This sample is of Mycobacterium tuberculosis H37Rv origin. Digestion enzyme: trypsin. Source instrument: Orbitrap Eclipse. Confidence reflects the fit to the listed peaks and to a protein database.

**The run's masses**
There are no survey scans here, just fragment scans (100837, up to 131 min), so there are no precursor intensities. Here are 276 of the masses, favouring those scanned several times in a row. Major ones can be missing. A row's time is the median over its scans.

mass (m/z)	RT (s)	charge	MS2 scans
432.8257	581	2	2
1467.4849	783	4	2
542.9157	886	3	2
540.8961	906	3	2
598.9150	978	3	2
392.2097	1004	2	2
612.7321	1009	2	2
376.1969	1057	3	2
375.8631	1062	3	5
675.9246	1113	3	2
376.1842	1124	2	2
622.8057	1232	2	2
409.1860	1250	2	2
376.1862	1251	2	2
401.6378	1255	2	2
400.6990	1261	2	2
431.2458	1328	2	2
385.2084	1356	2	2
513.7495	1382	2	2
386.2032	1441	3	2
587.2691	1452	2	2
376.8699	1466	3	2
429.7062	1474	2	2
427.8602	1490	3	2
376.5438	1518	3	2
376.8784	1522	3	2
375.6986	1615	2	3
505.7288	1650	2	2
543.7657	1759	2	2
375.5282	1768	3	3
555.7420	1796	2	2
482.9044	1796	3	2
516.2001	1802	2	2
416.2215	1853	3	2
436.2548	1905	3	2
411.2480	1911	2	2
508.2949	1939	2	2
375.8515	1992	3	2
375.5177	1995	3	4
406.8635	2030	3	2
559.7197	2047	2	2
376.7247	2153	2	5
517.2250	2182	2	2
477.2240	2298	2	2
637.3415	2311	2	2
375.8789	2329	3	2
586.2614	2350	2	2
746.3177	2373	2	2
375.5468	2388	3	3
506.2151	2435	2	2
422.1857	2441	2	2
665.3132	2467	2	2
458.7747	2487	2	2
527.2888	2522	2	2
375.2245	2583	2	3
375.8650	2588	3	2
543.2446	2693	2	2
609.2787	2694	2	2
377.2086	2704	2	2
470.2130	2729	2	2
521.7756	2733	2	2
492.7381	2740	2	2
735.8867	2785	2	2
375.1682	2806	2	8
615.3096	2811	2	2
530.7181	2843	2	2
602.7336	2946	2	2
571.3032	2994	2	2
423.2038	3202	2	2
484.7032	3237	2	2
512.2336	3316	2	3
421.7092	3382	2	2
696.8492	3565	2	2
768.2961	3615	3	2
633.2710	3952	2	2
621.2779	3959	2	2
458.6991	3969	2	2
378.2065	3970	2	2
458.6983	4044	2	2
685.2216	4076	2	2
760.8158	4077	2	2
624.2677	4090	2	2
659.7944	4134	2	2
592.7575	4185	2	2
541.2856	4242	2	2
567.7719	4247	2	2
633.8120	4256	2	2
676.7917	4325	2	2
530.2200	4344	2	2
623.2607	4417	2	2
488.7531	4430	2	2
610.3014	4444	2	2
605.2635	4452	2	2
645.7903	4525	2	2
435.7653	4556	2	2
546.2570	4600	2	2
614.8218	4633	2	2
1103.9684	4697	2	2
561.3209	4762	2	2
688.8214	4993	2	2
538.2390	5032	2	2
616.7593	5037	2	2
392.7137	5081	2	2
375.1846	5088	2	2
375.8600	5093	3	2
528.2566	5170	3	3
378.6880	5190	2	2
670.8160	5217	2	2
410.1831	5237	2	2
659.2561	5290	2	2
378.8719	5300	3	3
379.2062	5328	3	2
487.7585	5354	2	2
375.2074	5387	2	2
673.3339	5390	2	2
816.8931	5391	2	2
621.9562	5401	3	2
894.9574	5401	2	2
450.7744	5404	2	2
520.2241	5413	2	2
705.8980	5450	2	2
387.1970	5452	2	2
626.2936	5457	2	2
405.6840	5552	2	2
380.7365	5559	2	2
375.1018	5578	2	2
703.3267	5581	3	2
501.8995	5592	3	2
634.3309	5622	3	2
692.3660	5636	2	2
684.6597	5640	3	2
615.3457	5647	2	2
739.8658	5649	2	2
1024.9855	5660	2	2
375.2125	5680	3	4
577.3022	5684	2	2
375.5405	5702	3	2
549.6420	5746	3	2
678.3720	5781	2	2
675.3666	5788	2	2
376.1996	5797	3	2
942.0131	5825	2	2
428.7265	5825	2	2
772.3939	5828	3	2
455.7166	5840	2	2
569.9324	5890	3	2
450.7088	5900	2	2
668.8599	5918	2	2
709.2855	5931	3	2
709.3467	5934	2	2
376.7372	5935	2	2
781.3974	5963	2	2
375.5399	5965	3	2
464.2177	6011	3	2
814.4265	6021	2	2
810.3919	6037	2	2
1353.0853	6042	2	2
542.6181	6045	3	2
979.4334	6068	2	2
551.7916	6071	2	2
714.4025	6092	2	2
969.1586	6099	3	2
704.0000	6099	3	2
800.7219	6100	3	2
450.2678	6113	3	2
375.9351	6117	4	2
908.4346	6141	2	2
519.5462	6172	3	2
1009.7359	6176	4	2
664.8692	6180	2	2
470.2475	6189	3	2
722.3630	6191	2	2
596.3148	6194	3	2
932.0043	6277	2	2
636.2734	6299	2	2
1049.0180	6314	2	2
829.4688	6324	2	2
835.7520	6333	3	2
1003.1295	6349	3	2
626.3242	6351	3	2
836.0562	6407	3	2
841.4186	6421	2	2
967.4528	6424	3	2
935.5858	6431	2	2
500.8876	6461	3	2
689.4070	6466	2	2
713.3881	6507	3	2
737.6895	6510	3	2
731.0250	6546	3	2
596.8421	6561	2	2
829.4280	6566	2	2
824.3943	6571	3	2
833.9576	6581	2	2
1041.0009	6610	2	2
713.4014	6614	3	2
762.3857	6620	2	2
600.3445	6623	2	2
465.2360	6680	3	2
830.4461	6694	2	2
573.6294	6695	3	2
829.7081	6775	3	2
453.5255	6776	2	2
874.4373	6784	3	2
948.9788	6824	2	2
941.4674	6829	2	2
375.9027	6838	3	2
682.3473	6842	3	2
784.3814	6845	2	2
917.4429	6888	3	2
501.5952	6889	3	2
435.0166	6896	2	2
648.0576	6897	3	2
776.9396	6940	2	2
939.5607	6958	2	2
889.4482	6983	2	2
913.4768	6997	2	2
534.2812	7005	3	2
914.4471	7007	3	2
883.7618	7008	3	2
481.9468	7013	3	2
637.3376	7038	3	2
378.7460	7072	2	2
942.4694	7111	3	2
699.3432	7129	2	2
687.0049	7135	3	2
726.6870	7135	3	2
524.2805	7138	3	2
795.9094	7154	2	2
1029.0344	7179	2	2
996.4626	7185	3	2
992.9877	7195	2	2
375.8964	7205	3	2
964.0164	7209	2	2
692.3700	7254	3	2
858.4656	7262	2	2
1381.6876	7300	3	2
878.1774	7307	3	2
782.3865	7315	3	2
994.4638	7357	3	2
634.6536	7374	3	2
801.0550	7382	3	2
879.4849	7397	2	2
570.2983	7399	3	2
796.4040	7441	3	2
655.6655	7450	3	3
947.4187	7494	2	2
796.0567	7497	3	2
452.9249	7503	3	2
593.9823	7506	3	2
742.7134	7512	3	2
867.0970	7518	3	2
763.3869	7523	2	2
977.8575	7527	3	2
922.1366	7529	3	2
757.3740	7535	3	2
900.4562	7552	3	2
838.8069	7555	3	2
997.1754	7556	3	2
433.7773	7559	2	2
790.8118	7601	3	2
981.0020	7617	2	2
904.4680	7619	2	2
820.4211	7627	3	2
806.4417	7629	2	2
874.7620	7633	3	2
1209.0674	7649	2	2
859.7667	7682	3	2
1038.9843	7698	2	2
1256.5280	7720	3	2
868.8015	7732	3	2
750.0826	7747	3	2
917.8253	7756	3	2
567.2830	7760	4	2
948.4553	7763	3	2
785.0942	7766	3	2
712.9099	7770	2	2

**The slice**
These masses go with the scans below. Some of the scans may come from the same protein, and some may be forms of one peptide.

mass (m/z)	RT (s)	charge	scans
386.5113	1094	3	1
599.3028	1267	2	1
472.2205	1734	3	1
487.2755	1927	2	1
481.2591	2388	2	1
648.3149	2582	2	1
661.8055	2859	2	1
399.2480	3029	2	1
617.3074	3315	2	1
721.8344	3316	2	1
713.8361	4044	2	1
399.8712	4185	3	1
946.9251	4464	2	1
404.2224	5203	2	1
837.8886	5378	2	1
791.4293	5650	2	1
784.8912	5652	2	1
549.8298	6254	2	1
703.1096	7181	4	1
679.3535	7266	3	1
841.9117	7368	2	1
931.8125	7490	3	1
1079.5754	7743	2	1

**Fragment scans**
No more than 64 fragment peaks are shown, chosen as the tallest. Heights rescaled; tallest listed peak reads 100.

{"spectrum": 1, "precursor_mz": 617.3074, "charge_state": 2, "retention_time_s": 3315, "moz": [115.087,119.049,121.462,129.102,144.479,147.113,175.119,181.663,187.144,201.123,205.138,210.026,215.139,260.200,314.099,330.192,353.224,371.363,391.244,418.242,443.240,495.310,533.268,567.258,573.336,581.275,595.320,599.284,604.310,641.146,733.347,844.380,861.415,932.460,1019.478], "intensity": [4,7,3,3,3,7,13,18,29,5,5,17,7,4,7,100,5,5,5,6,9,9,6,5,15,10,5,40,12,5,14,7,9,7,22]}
Proposed peptide: TLSAQEADTAAR, probability 0.99
Source protein: Probable enoyl-CoA hydratase EchA17 (echA17, P9WNN3)
Fragment assignments: y1 at 175.119, a2 at 187.144, b2 at 215.139, y4 at 418.242, y5 at 533.268, y6 at 604.310, y7 at 733.347, y8-17 at 844.380, y8 at 861.415, y10 at 1019.478

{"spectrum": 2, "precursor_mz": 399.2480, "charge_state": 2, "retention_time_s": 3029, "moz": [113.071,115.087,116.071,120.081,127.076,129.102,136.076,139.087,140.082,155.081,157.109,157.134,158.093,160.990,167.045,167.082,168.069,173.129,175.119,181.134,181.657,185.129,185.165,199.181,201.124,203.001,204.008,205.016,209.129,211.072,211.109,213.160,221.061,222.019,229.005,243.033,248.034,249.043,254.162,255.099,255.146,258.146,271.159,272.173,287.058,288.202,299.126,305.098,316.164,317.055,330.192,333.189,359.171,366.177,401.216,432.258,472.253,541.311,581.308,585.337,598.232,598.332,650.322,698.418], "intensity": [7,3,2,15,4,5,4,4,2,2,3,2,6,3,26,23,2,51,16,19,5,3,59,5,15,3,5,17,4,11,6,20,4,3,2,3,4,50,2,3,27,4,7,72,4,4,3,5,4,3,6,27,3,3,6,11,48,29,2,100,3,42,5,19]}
Proposed peptide: VLLAEPR, probability 0.99
Source protein: 4-hydroxy-3-methylbut-2-enyl diphosphate reductase 2 (ispH2, P9WKG1)
Fragment assignments: y1-18 at 157.109, LA-28 internal at 157.134, y1-17 at 158.093, y1 at 175.119, LA internal at 185.129, a2 at 185.165, b2 at 213.160, y2-18 at 254.162, y2-17 at 255.146, y2 at 272.173, y3 at 401.216, y4 at 472.253, y5 at 585.337, y6 at 698.418

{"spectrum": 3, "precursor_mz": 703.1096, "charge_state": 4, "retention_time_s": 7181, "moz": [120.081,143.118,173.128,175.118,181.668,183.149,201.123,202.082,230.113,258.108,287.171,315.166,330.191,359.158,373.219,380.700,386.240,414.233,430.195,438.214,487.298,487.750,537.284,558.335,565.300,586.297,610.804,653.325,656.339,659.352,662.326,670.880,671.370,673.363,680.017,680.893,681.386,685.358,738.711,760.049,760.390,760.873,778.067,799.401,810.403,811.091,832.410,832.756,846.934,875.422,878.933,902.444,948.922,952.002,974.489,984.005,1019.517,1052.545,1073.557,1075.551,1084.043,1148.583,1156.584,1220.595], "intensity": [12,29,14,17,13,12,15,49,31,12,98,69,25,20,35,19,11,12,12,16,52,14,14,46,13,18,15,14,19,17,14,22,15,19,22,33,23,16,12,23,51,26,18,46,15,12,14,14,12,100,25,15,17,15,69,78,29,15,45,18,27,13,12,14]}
Proposed peptide: SGGIVTQEAPIHVSNVM(+15.99)VVDSDGKPTR, probability 0.99
Source protein: Large ribosomal subunit protein uL24 (rplX, P9WHB7)
Fragment assignments: VT-28 internal at 173.128, y1 at 175.118, VT internal at 201.123, b3 at 202.082, TQ internal at 230.113, QE internal at 258.108, a4 at 287.171, b4 at 315.166, TQE internal at 359.158, y3 at 373.219, y7^2+ at 380.700, a5 at 386.240, b5 at 414.233, TQEA internal at 430.195, y8^2+ at 438.214, y9^2+ at 487.750, y10^2+ at 537.284, y5 at 558.335, y16^3+ at 586.297, y11^2+ at 610.804, y18^3+ at 656.339, y6 at 673.363, y19^3+ at 680.017, y7 at 760.390, y14^2+ at 760.873, y22^3+ at 799.401, y15^2+ at 810.403, y16-64^2+ at 846.934, y8 at 875.422, y16^2+ at 878.933, y18-64^2+ at 952.002, y9 at 974.489, y18^2+ at 984.005, y19^2+ at 1019.517, y10 at 1073.557, y20^2+ at 1084.043, y11 at 1220.595

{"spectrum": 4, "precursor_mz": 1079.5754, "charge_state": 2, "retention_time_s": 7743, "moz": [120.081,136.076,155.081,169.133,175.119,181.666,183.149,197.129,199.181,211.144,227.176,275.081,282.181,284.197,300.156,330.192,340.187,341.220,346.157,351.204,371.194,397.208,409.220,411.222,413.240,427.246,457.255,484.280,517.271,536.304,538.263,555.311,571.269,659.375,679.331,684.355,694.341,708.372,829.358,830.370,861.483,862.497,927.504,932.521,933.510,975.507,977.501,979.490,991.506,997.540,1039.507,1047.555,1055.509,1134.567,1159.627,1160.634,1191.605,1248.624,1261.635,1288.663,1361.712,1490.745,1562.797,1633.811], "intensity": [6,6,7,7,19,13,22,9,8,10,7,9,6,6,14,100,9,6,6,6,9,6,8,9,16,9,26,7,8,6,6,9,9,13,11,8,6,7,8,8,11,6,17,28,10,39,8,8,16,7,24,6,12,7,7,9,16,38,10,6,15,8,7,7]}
Proposed peptide: ILGEIAAELGGSDAPILEYAR, probability 0.99
Source protein: Probable helicase HelY (helY, P9WMR1)
Fragment assignments: immonium Y at 136.076, y1 at 175.119, a2 at 199.181, b2 at 227.176, API internal at 282.181, b3 at 284.197, LGE internal at 300.156, GEIA internal at 371.194, DAPI internal at 397.208, y3 at 409.220, b4 at 413.240, y4 at 538.263, y7 at 861.483, y8 at 932.521, y9 at 1047.555, y11 at 1191.605, y12 at 1248.624, y13 at 1361.712, y14 at 1490.745

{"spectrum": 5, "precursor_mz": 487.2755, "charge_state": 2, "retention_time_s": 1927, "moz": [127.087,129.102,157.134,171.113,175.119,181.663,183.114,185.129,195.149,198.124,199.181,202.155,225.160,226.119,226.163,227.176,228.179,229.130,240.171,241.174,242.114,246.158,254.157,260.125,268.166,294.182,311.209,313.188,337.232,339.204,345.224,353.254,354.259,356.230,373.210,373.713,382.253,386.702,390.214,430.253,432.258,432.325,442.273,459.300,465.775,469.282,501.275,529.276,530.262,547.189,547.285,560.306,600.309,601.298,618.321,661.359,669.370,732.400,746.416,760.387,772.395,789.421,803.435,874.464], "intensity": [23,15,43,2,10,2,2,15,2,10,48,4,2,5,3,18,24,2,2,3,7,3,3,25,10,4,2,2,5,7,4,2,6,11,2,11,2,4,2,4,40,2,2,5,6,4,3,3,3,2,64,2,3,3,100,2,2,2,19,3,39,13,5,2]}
Proposed peptide: VAAATNSLAR, probability 0.90
Source protein: Probable helicase HelY (helY, P9WMR1)
Fragment assignments: b2 at 171.113, y1 at 175.119, y2-17 at 229.130, y2 at 246.158, b4 at 313.188, y5 at 560.306, y6 at 661.359, y7 at 732.400, y8 at 803.435, y9 at 874.464

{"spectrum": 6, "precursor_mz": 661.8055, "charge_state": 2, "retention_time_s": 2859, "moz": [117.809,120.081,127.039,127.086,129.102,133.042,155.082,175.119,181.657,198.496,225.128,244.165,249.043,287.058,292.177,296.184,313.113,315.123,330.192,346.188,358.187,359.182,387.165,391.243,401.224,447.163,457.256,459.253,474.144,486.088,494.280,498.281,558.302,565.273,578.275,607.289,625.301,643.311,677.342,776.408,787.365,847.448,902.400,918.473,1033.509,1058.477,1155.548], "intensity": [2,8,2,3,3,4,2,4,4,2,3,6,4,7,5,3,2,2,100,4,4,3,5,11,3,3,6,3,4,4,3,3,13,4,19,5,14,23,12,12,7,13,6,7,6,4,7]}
Proposed peptide: AGC(+57.02)DAAVTQC(+57.02)LR via the M+1 peak, probability 0.90
Source protein: Probable helicase HelY (helY, P9WMR1)
Fragment assignments: immonium C(cam) at 133.042, y1 at 175.119, y5 at 677.342, y6 at 776.408, y7 at 847.448, y8 at 918.473, y9 at 1033.509

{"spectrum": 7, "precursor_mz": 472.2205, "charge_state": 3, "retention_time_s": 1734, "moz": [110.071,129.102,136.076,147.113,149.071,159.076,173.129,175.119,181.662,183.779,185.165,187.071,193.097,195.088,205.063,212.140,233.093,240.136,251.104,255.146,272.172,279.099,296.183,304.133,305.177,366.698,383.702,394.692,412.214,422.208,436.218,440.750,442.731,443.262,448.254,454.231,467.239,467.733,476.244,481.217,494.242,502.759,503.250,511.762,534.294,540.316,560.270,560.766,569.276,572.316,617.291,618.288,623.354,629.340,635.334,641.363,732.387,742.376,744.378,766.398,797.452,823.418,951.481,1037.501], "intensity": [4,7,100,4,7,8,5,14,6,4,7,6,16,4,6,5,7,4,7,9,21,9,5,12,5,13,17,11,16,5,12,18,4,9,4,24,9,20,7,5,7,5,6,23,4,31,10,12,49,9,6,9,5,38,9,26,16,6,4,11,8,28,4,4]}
Proposed peptide: GGYDAQGHGNSVPR, probability 0.99
Source protein: KsdD-like steroid dehydrogenase Rv0785 (Rv0785, P71838) (or a close relative)
Fragment assignments: immonium H at 110.071, immonium Y at 136.076, DA-28 internal at 159.076, y1 at 175.119, DA internal at 187.071, GH internal at 195.088, YD-28 internal at 251.104, y2-17 at 255.146, y2 at 272.172, YD internal at 279.099, y7^2+ at 383.702, y8^2+ at 412.214, y9-18^2+ at 467.239, y9-17^2+ at 467.733, y9^2+ at 476.244, y10-18^2+ at 502.759, y10-17^2+ at 503.250, y10^2+ at 511.762, y11-18^2+ at 560.270, y11-17^2+ at 560.766, y11^2+ at 569.276, y5 at 572.316, y6 at 629.340, y7 at 766.398, y8 at 823.418, y9 at 951.481
Probably mixed in: M(+15.99)GVTPPQAK, 2+, precursor 472.75. Ions: y1 at 147.113, b2 at 205.063, b3 at 304.133, y4 at 443.262, y5 at 540.316, y6 at 641.363, y8 at 797.452

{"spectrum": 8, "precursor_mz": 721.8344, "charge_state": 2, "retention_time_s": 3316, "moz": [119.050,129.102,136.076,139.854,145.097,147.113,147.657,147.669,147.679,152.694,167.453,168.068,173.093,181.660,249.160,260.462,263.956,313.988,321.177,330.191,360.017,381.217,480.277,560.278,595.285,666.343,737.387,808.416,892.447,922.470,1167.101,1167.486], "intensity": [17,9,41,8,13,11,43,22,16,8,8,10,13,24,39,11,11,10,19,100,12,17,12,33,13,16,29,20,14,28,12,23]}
Proposed peptide: TASNM(+15.99)NAAADVYAK, probability 0.99
Source protein: ESX-1 secretion-associated protein EspJ (espJ, P9WJC3)
Fragment assignments: y1-18 at 129.102, immonium Y at 136.076, a2 at 145.097, y1 at 147.113, b2 at 173.093, y3 at 381.217, y4 at 480.277, y6 at 666.343, y7 at 737.387, y8 at 808.416, y9 at 922.470

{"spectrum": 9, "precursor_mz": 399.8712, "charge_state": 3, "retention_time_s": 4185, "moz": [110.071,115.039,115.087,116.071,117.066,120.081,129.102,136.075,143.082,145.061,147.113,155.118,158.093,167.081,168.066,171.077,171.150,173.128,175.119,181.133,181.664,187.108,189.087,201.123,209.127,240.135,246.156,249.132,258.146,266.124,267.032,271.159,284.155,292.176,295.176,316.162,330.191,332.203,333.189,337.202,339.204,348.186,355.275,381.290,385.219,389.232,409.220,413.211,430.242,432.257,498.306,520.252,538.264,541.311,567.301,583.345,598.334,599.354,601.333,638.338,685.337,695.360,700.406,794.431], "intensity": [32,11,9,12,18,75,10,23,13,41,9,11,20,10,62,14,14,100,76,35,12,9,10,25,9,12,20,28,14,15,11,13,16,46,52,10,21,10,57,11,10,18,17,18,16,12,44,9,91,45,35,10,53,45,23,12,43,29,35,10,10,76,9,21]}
Proposed peptide: SGASTVGAHPSAR, probability 0.99
Source protein: Uncharacterized protein Rv3778c (Rv3778c, P9WQ67)
Fragment assignments: immonium H at 110.071, a2 at 117.066, b2 at 145.061, y1-17 at 158.093, y1 at 175.119, TVG-18 internal at 240.135, y2 at 246.156, TVG internal at 258.146, GAH internal at 266.124, y5^2+ at 284.155, y3-17 at 316.162, y3 at 333.189, y7^2+ at 348.186, y4-17 at 413.211, y4 at 430.242, y5 at 567.301, y6 at 638.338, y7 at 695.360, y8 at 794.431

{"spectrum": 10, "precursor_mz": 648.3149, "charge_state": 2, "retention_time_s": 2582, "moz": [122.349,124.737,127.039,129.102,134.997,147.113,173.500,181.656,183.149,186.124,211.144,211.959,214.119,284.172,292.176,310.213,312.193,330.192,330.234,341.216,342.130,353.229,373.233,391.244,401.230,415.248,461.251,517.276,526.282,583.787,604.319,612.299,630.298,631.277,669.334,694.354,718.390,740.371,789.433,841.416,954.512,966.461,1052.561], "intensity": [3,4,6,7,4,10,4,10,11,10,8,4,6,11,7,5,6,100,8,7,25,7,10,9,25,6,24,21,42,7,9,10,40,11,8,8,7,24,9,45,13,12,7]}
Proposed peptide: (+42.01)-SDPLTAQEQHK, probability 0.99
Source protein: Thioesterase domain-containing protein (Rv1532c, O06178)
Fragment assignments: y1-18 at 129.102, y1 at 147.113, y2 at 284.172, PLT internal at 312.193, b3 at 342.130, y9-18^2+ at 517.276, y9^2+ at 526.282, y5 at 669.334, y6 at 740.371, y7 at 841.416, y8 at 954.512

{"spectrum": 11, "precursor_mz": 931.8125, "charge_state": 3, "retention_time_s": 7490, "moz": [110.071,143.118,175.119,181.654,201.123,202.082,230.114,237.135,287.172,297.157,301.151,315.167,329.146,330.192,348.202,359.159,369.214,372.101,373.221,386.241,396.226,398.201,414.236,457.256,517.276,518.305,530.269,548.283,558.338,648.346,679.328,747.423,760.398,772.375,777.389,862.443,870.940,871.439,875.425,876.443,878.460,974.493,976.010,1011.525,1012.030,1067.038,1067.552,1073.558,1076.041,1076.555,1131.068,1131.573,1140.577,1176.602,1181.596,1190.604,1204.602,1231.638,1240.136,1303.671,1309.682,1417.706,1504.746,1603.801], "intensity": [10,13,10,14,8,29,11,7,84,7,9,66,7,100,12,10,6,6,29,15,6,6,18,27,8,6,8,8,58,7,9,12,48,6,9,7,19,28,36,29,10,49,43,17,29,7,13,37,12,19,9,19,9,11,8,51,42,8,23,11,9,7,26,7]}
Compared with scan 3, this peptide measures about 15.99 Da lighter. The peaks in common include that scan's b5, y1, y3, y5, y7, y8, y9 and y10. Shifted by that mass, divided by the ion's charge: scan 3's y11 to 1204.602, y16^2+ to 870.940, y18^2+ to 976.010, y19^2+ to 1011.525, y20^2+ to 1076.041.
Proposed peptide: SGGIVTQEAPIHVSNVMVVDSDGKPTR, probability 0.99
Source protein: Large ribosomal subunit protein uL24 (rplX, P9WHB7)
Fragment assignments: immonium H at 110.071, y1 at 175.119, VT internal at 201.123, b3 at 202.082, TQ internal at 230.114, HV internal at 237.135, a4 at 287.172, b4-18 at 297.157, VSN internal at 301.151, b4 at 315.167, QEA internal at 329.146, PIH internal at 348.202, TQE internal at 359.159, y3 at 373.221, a5 at 386.241, b5-18 at 396.226, DGKP internal at 398.201, b5 at 414.236, y5 at 558.338, PIHVSN internal at 648.346, y7 at 760.398, y16^2+ at 870.940, y16^2+ isotope at 871.439, y8 at 875.425, y9 at 974.493, y18^2+ at 976.010, y19^2+ at 1011.525, y19^2+ isotope at 1012.030, y20-18^2+ at 1067.038, y10 at 1073.558, y20^2+ at 1076.041, y21-18^2+ at 1131.068, y21-17^2+ at 1131.573, y22-18^2+ at 1181.596, y11 at 1204.602, y23^2+ at 1240.136, y12 at 1303.671, y13 at 1417.706, y14 at 1504.746, y15 at 1603.801

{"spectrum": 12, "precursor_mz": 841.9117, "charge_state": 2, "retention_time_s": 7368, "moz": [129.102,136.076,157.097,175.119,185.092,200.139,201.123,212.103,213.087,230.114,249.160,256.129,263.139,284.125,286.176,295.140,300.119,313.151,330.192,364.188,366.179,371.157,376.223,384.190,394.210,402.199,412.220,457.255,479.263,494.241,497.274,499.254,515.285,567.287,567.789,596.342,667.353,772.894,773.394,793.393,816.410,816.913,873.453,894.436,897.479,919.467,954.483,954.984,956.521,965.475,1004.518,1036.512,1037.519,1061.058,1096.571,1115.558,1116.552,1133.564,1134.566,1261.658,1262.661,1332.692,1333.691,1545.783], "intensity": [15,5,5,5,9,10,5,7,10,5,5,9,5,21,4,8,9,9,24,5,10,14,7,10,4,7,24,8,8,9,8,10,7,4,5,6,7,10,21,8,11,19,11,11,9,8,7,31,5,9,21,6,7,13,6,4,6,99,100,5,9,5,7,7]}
Proposed peptide: no peptide assigned
Several fragments fit a peptide of similar m/z: GATTALVYLSPDAKPAATGLESTMR, 3+, precursor 841.10. Ions: y1 at 175.119, b3 at 230.114, b5 at 402.199, y4 at 494.241, b6 at 515.285, y7 at 793.393, y8 at 894.436, y9 at 965.475, y10 at 1036.512, y11 at 1133.564, y12 at 1261.658, y13 at 1332.692

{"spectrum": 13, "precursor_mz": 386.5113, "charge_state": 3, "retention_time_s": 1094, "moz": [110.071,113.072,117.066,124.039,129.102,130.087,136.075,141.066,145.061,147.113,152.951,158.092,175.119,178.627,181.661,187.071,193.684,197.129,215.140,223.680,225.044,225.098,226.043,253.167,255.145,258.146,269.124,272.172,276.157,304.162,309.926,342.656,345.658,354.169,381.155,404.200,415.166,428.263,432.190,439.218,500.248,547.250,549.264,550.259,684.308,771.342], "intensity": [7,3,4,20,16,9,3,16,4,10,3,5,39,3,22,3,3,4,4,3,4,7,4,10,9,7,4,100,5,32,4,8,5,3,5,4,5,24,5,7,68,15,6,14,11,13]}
Proposed peptide: SGELSHQDER, probability 0.99
Source protein: Cyclic pyranopterin monophosphate synthase 2 (moaC2, P9WJR7)
Fragment assignments: immonium H at 110.071, a2 at 117.066, b2 at 145.061, y1-17 at 158.092, y1 at 175.119, y2 at 304.162, y5^2+ at 342.656, HQD internal at 381.155, y4 at 547.250, y5 at 684.308, y6 at 771.342

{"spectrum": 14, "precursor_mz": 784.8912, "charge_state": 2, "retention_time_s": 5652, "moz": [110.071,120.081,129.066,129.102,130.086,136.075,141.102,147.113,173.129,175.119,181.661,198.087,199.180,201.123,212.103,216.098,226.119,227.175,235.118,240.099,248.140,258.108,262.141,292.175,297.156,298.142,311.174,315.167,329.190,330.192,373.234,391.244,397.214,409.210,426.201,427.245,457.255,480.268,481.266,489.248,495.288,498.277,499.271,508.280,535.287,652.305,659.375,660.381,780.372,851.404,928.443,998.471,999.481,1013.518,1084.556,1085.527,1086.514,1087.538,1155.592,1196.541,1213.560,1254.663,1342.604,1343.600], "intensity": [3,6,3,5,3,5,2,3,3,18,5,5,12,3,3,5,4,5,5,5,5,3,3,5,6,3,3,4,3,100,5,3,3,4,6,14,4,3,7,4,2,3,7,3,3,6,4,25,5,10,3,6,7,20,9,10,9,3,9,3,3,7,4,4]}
Proposed peptide: LLEQSFAQYQADR, probability 0.99
Source protein: Probable helicase HelY (helY, P9WMR1)
Fragment assignments: immonium F at 120.081, immonium Y at 136.075, y1 at 175.119, a2 at 199.180, b2 at 227.175, y7^2+ at 426.201, y4 at 489.248, y5 at 652.305, y6 at 780.372, y7 at 851.404, y8 at 998.471, y8 isotope at 999.481, y10-17 at 1196.541, y10 at 1213.560, y11 at 1342.604, y11 isotope at 1343.600

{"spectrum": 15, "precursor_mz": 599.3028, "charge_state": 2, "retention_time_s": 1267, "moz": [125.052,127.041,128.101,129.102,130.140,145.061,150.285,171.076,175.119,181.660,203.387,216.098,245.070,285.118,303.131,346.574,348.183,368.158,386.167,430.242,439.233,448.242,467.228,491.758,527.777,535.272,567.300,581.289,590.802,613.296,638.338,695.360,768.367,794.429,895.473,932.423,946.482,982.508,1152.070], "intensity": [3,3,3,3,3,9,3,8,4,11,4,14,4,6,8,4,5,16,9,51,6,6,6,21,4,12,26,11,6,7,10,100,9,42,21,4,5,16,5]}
The same neutral mass as scan 9, at another charge, but 49 min earlier. The peaks in common include scan 9's b2, y1, y4, y5, y6, y7, y7^2+ and y8.
Proposed peptide: SGASTVGAHPSAR, probability 0.99
Source protein: Uncharacterized protein Rv3778c (Rv3778c, P9WQ67)
Fragment assignments: b2 at 145.061, y1 at 175.119, b3 at 216.098, b4-18 at 285.118, b4 at 303.131, y7^2+ at 348.183, b5-18 at 386.167, y4 at 430.242, y9-18^2+ at 439.233, y9^2+ at 448.242, y10^2+ at 491.758, y5 at 567.300, b8-18 at 613.296, y6 at 638.338, y7 at 695.360, b9 at 768.367, y8 at 794.429, y9 at 895.473, y10 at 982.508

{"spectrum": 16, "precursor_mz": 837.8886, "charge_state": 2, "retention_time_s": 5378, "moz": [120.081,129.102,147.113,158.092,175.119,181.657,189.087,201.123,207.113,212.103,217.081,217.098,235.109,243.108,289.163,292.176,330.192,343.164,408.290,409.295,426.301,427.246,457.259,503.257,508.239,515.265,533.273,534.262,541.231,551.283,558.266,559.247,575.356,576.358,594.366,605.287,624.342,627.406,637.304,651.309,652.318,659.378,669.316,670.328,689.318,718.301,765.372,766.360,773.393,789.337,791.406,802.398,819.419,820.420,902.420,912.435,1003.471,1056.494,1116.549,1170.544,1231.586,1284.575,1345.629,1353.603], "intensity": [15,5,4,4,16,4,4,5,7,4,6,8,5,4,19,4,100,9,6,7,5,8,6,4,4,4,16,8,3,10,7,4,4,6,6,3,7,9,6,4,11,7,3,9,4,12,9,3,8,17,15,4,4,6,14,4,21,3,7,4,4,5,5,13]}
Proposed peptide: TDINDLTLAC(+57.02)GPDNR, probability 0.99
Source protein: Uncharacterized protein Rv1148c (Rv1148c, P9WM55) (or a close relative)
Fragment assignments: y1-17 at 158.092, y1 at 175.119, a2 at 189.087, b2 at 217.081, y2 at 289.163, DIN internal at 343.164, b5-18 at 541.231, y5 at 558.266, b5 at 559.247, y6 at 718.301, y7 at 789.337, y8 at 902.420, y9 at 1003.471, y10 at 1116.549, y11 at 1231.586, y12 at 1345.629

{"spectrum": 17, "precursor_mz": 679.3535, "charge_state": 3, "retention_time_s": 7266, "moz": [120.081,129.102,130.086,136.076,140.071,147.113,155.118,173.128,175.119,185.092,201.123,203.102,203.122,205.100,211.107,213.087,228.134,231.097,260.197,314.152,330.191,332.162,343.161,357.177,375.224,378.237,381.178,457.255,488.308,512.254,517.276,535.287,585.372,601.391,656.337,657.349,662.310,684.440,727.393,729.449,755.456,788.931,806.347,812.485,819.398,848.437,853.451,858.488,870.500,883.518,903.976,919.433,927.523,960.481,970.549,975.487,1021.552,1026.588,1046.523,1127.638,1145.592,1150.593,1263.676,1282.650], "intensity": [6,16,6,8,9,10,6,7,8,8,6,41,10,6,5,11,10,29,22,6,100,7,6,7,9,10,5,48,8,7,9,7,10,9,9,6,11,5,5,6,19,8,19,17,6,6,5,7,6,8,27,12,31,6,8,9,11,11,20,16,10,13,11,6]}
Proposed peptide: VQDIQVAHVAGVEEVWTR, probability 0.90
Source protein: Conserved protein (Rv0443, O53728)
Fragment assignments: y1 at 175.119, b2-17 at 211.107, b2 at 228.134, b3 at 343.161, y6 at 819.398, y17-17^2+ at 960.481, y8 at 975.487, y9 at 1046.523, y10 at 1145.592, y11 at 1282.650
Probably mixed in: TETEGQKLEYEQLLDIK, 3+, precursor 679.69. Ions: y1 at 147.113, b2 at 231.097, y2 at 260.197, y3 at 375.224, y4 at 488.308, y5 at 601.391, y6 at 729.449, y7 at 858.488, y8 at 1021.552, y9 at 1150.593, y10 at 1263.676

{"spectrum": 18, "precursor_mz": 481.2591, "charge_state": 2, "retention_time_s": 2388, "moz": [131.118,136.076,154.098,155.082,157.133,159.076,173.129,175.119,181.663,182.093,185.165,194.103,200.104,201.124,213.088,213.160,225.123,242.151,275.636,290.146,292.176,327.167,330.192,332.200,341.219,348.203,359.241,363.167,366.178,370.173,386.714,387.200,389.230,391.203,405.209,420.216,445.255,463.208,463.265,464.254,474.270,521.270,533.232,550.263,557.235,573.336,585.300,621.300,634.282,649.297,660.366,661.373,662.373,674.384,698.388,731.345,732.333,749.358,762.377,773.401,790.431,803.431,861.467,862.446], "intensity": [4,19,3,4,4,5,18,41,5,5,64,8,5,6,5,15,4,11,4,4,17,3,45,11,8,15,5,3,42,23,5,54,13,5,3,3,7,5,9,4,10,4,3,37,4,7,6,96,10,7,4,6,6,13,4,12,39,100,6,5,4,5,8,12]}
Proposed peptide: VLQAYPDR, probability 0.99
Source protein: Large ribosomal subunit protein uL24 (rplX, P9WHB7)
Fragment assignments: immonium Y at 136.076, y1 at 175.119, a2 at 185.165, QA internal at 200.104, PD internal at 213.088, b2 at 213.160, LQ internal at 242.151, y4^2+ at 275.636, y2 at 290.146, b3 at 341.219, QAY internal at 363.167, y6-18^2+ at 366.178, y3-17 at 370.173, y3 at 387.200, y4-17 at 533.232, y4 at 550.263, y5 at 621.300, y6-18 at 731.345, y6-17 at 732.333, y6 at 749.358, y7 at 862.446
Probably mixed in: ASETVDIAR, 2+, precursor 481.25. Ions: b2 at 159.076, y3 at 359.241, y4 at 474.270, y5 at 573.336, y6 at 674.384, y7 at 803.431

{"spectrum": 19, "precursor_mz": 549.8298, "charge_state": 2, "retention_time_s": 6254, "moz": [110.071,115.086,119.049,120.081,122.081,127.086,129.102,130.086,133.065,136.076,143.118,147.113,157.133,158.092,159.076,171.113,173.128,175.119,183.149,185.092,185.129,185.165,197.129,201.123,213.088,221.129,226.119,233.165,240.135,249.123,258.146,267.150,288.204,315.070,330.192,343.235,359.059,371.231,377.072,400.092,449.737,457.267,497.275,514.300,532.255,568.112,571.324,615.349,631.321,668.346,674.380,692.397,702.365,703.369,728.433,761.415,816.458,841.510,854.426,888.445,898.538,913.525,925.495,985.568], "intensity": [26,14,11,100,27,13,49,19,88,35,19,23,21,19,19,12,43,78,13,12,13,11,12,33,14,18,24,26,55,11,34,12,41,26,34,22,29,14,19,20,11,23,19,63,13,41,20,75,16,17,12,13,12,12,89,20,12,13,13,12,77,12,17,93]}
Proposed peptide: ISGLLTPELR, probability 0.99
Source protein: Uncharacterized protein Rv1148c (Rv1148c, P9WM55) (or a close relative)
Fragment assignments: GL-28 internal at 143.118, y1-17 at 158.092, GL internal at 171.113, a2 at 173.128, y1 at 175.119, b2 at 201.123, b3-18 at 240.135, b3 at 258.146, y2 at 288.204, a4 at 343.235, b4 at 371.231, y4-17 at 497.275, y4 at 514.300, y5 at 615.349, y6 at 728.433, y7 at 841.510, y8 at 898.538, y9 at 985.568

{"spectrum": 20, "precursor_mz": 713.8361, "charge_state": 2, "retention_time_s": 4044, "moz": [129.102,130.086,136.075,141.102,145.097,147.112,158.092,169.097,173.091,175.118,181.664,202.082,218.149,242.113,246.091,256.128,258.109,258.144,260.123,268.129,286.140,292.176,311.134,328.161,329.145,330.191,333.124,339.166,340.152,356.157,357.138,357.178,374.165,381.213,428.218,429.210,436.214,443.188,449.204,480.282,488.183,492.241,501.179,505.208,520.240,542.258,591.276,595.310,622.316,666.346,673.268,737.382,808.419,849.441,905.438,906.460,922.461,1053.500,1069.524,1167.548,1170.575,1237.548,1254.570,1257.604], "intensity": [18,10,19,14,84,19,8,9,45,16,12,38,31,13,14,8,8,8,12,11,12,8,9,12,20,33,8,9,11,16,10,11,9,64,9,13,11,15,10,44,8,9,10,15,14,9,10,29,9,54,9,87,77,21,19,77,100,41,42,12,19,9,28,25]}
Compared with scan 8, the neutral mass is about 16.00 Da lighter. The peaks in common include that scan's b2, y1, y3, y4, y6, y7, y8 and y9.
Proposed peptide: TASNMNAAADVYAK, probability 0.99
Source protein: ESX-1 secretion-associated protein EspJ (espJ, P9WJC3)
Fragment assignments: y1-18 at 129.102, y1-17 at 130.086, immonium Y at 136.075, a2 at 145.097, y1 at 147.112, b2 at 173.091, SN internal at 202.082, y2 at 218.149, b3-18 at 242.113, NM internal at 246.091, AAD internal at 258.109, b3 at 260.123, ADV internal at 286.140, NAAA internal at 328.161, AAAD internal at 329.145, SNM internal at 333.124, b4-18 at 356.157, b4-17 at 357.138, b4 at 374.165, y3 at 381.213, ADVY internal at 449.204, y4 at 480.282, b5-17 at 488.183, b5 at 505.208, y5 at 595.310, y6 at 666.346, b7-17 at 673.268, y7 at 737.382, y8 at 808.419, y9-17 at 905.438, y9 at 922.461, y10 at 1053.500, y11 at 1167.548, y12-17 at 1237.548, y12 at 1254.570
Probably mixed in: APSTYGGGLSVSSSR, 2+, precursor 713.35. Ions: b2 at 169.097, y1 at 175.118, b3 at 256.128, b4 at 357.178, y4 at 436.214, b5 at 520.240, y6 at 622.316, y9 at 849.441, y10 at 906.460, y11 at 1069.524, y12 at 1170.575, y13 at 1257.604

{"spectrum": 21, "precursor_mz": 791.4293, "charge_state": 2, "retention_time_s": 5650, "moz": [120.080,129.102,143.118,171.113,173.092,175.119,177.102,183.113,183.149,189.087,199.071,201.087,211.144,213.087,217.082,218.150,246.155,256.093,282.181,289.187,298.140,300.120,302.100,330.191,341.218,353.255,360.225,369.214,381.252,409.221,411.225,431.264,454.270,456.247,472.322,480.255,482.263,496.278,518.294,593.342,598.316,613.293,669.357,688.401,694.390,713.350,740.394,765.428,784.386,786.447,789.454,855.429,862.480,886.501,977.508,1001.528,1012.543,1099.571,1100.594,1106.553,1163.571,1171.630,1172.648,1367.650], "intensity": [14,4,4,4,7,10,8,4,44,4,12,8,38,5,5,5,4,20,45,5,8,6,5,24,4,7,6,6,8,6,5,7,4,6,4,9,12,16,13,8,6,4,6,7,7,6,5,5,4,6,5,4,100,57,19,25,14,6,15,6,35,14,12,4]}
Proposed peptide: AEPLAVDPTGLSAAAAK, probability 0.99
Source protein: ESX-1 secretion-associated protein EspJ (espJ, P9WJC3)
Fragment assignments: y1-18 at 129.102, a2 at 173.092, b2 at 201.087, y2 at 218.150, PLA internal at 282.181, y3 at 289.187, b3 at 298.140, y4 at 360.225, PTGL internal at 369.214, PLAV internal at 381.252, b4 at 411.225, y5 at 431.264, a5 at 454.270, PTGLS internal at 456.247, b5 at 482.263, PLAVD internal at 496.278, y6 at 518.294, y8 at 688.401, y9 at 789.454, y10 at 886.501, y11 at 1001.528, y12 at 1100.594, y13 at 1171.630
Probably mixed in: DTGFGEDPATLAYAR, 2+, precursor 792.37. Ions: y1 at 175.119, b2 at 217.082, y2 at 246.155, y3 at 409.221, y4 at 480.255, y5 at 593.342, y6 at 694.390, y7 at 765.428, y8 at 862.480, y9 at 977.508, y10 at 1106.553, y11 at 1163.571

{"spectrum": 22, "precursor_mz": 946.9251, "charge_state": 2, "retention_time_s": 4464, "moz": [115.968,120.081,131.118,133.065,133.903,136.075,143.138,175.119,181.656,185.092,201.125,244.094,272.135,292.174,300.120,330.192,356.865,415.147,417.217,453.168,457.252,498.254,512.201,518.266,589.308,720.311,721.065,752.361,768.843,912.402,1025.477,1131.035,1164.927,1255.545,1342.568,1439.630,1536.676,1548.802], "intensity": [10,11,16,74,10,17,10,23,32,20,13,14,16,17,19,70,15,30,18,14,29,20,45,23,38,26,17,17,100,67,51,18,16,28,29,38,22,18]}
Proposed peptide: LQDPPSDDIC(+57.02)YATQNR, probability 0.98
Source protein: 4-hydroxy-3-methylbut-2-enyl diphosphate reductase 2 (ispH2, P9WKG1)
Fragment assignments: immonium Y at 136.075, y1 at 175.119, PS internal at 185.092, QD internal at 244.094, y2-17 at 272.135, PSD internal at 300.120, PSDD internal at 415.147, y3 at 417.217, PPSDD internal at 512.201, y4 at 518.266, y5 at 589.308, y12^2+ at 720.311, y6 at 752.361, y13^2+ at 768.843, y7 at 912.402, y8 at 1025.477, y10 at 1255.545, y11 at 1342.568, y12 at 1439.630, y13 at 1536.676

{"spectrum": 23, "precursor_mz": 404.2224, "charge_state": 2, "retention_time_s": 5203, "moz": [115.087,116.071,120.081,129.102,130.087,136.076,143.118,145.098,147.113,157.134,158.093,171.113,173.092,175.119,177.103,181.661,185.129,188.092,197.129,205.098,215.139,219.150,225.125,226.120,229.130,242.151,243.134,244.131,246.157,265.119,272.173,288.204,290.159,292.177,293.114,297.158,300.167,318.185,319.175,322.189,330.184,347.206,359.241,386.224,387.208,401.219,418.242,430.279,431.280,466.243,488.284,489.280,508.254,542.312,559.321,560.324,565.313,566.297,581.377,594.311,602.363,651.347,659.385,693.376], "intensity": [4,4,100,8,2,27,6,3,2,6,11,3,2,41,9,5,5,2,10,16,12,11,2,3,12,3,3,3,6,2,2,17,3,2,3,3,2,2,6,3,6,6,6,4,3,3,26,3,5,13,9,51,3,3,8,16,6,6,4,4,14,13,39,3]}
Proposed peptide: ELVFSGR, probability 0.85 or something else, probability 0.15
Source protein: Probable enoyl-CoA hydratase EchA17 (echA17, P9WNN3)
Fragment assignments: immonium F at 120.081, y1-17 at 158.093, y1 at 175.119, a2 at 215.139, b2-18 at 225.125, b2 at 243.134, y3 at 319.175, y4 at 466.243, b4 at 489.280, y5 at 565.313
Probably mixed in: FGLAATAR, 2+, precursor 403.73. Ions: b2 at 205.098, y2 at 246.157, b3 at 318.185, y3 at 347.206, y4 at 418.242, y6 at 602.363, y7 at 659.385

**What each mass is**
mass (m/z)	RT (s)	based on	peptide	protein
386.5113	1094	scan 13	SGELSHQDER	moaC2
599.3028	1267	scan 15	SGASTVGAHPSAR	Rv3778c
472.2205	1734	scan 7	GGYDAQGHGNSVPR	Rv0785 (or a close relative)
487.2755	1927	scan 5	VAAATNSLAR	helY
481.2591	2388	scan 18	VLQAYPDR	rplX
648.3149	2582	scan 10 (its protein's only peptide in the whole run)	(+42.01)-SDPLTAQEQHK	Thioesterase domain-containing protein (O06178) (rests on one peptide)
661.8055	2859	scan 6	AGC(+57.02)DAAVTQC(+57.02)LR via the M+1 peak	helY
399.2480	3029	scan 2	VLLAEPR	ispH2
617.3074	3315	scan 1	TLSAQEADTAAR	echA17
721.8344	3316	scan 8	TASNM(+15.99)NAAADVYAK	espJ
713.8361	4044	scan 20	TASNMNAAADVYAK	espJ
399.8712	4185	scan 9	SGASTVGAHPSAR	Rv3778c
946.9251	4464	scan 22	LQDPPSDDIC(+57.02)YATQNR	ispH2
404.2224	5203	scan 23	ELVFSGR	echA17
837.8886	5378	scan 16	TDINDLTLAC(+57.02)GPDNR	Rv1148c (or a close relative)
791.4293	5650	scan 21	AEPLAVDPTGLSAAAAK	espJ
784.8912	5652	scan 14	LLEQSFAQYQADR	helY
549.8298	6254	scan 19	ISGLLTPELR	Rv1148c (or a close relative)
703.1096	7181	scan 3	SGGIVTQEAPIHVSNVM(+15.99)VVDSDGKPTR	rplX
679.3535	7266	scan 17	VQDIQVAHVAGVEEVWTR	Conserved protein (O53728)
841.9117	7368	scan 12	unknown	-
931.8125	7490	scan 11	SGGIVTQEAPIHVSNVMVVDSDGKPTR	rplX
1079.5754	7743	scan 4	ILGEIAAELGGSDAPILEYAR	helY

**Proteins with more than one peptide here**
- Scans 1 and 23: 2 peptides of Probable enoyl-CoA hydratase EchA17 (echA17, P9WNN3). These scans cover residues 82-93 and 169-175 of its 261 residues.
- Scans 2 and 22: 2 peptides of 4-hydroxy-3-methylbut-2-enyl diphosphate reductase 2 (ispH2, P9WKG1). These scans cover residues 28-34 and 210-225 of its 335 residues.
- Scans 3, 11 and 18: 2 peptides of Large ribosomal subunit protein uL24 (rplX, P9WHB7). These scans cover residues 23-30 and 56-82 of its 105 residues.
- Scans 4, 5, 6 and 14: 4 peptides of Probable helicase HelY (helY, P9WMR1). These scans cover residues 283-294, 473-485, 500-520 and 697-706 of its 906 residues.
- Scans 8, 20 and 21: 2 peptides of ESX-1 secretion-associated protein EspJ (espJ, P9WJC3). These scans cover residues 2-18 and 68-81 of its 280 residues.
- Scans 16 and 19: 2 peptides of Uncharacterized protein Rv1148c (Rv1148c, P9WM55). These scans cover residues 210-219 and 390-404 of its 454 residues. Each could also come from a close relative.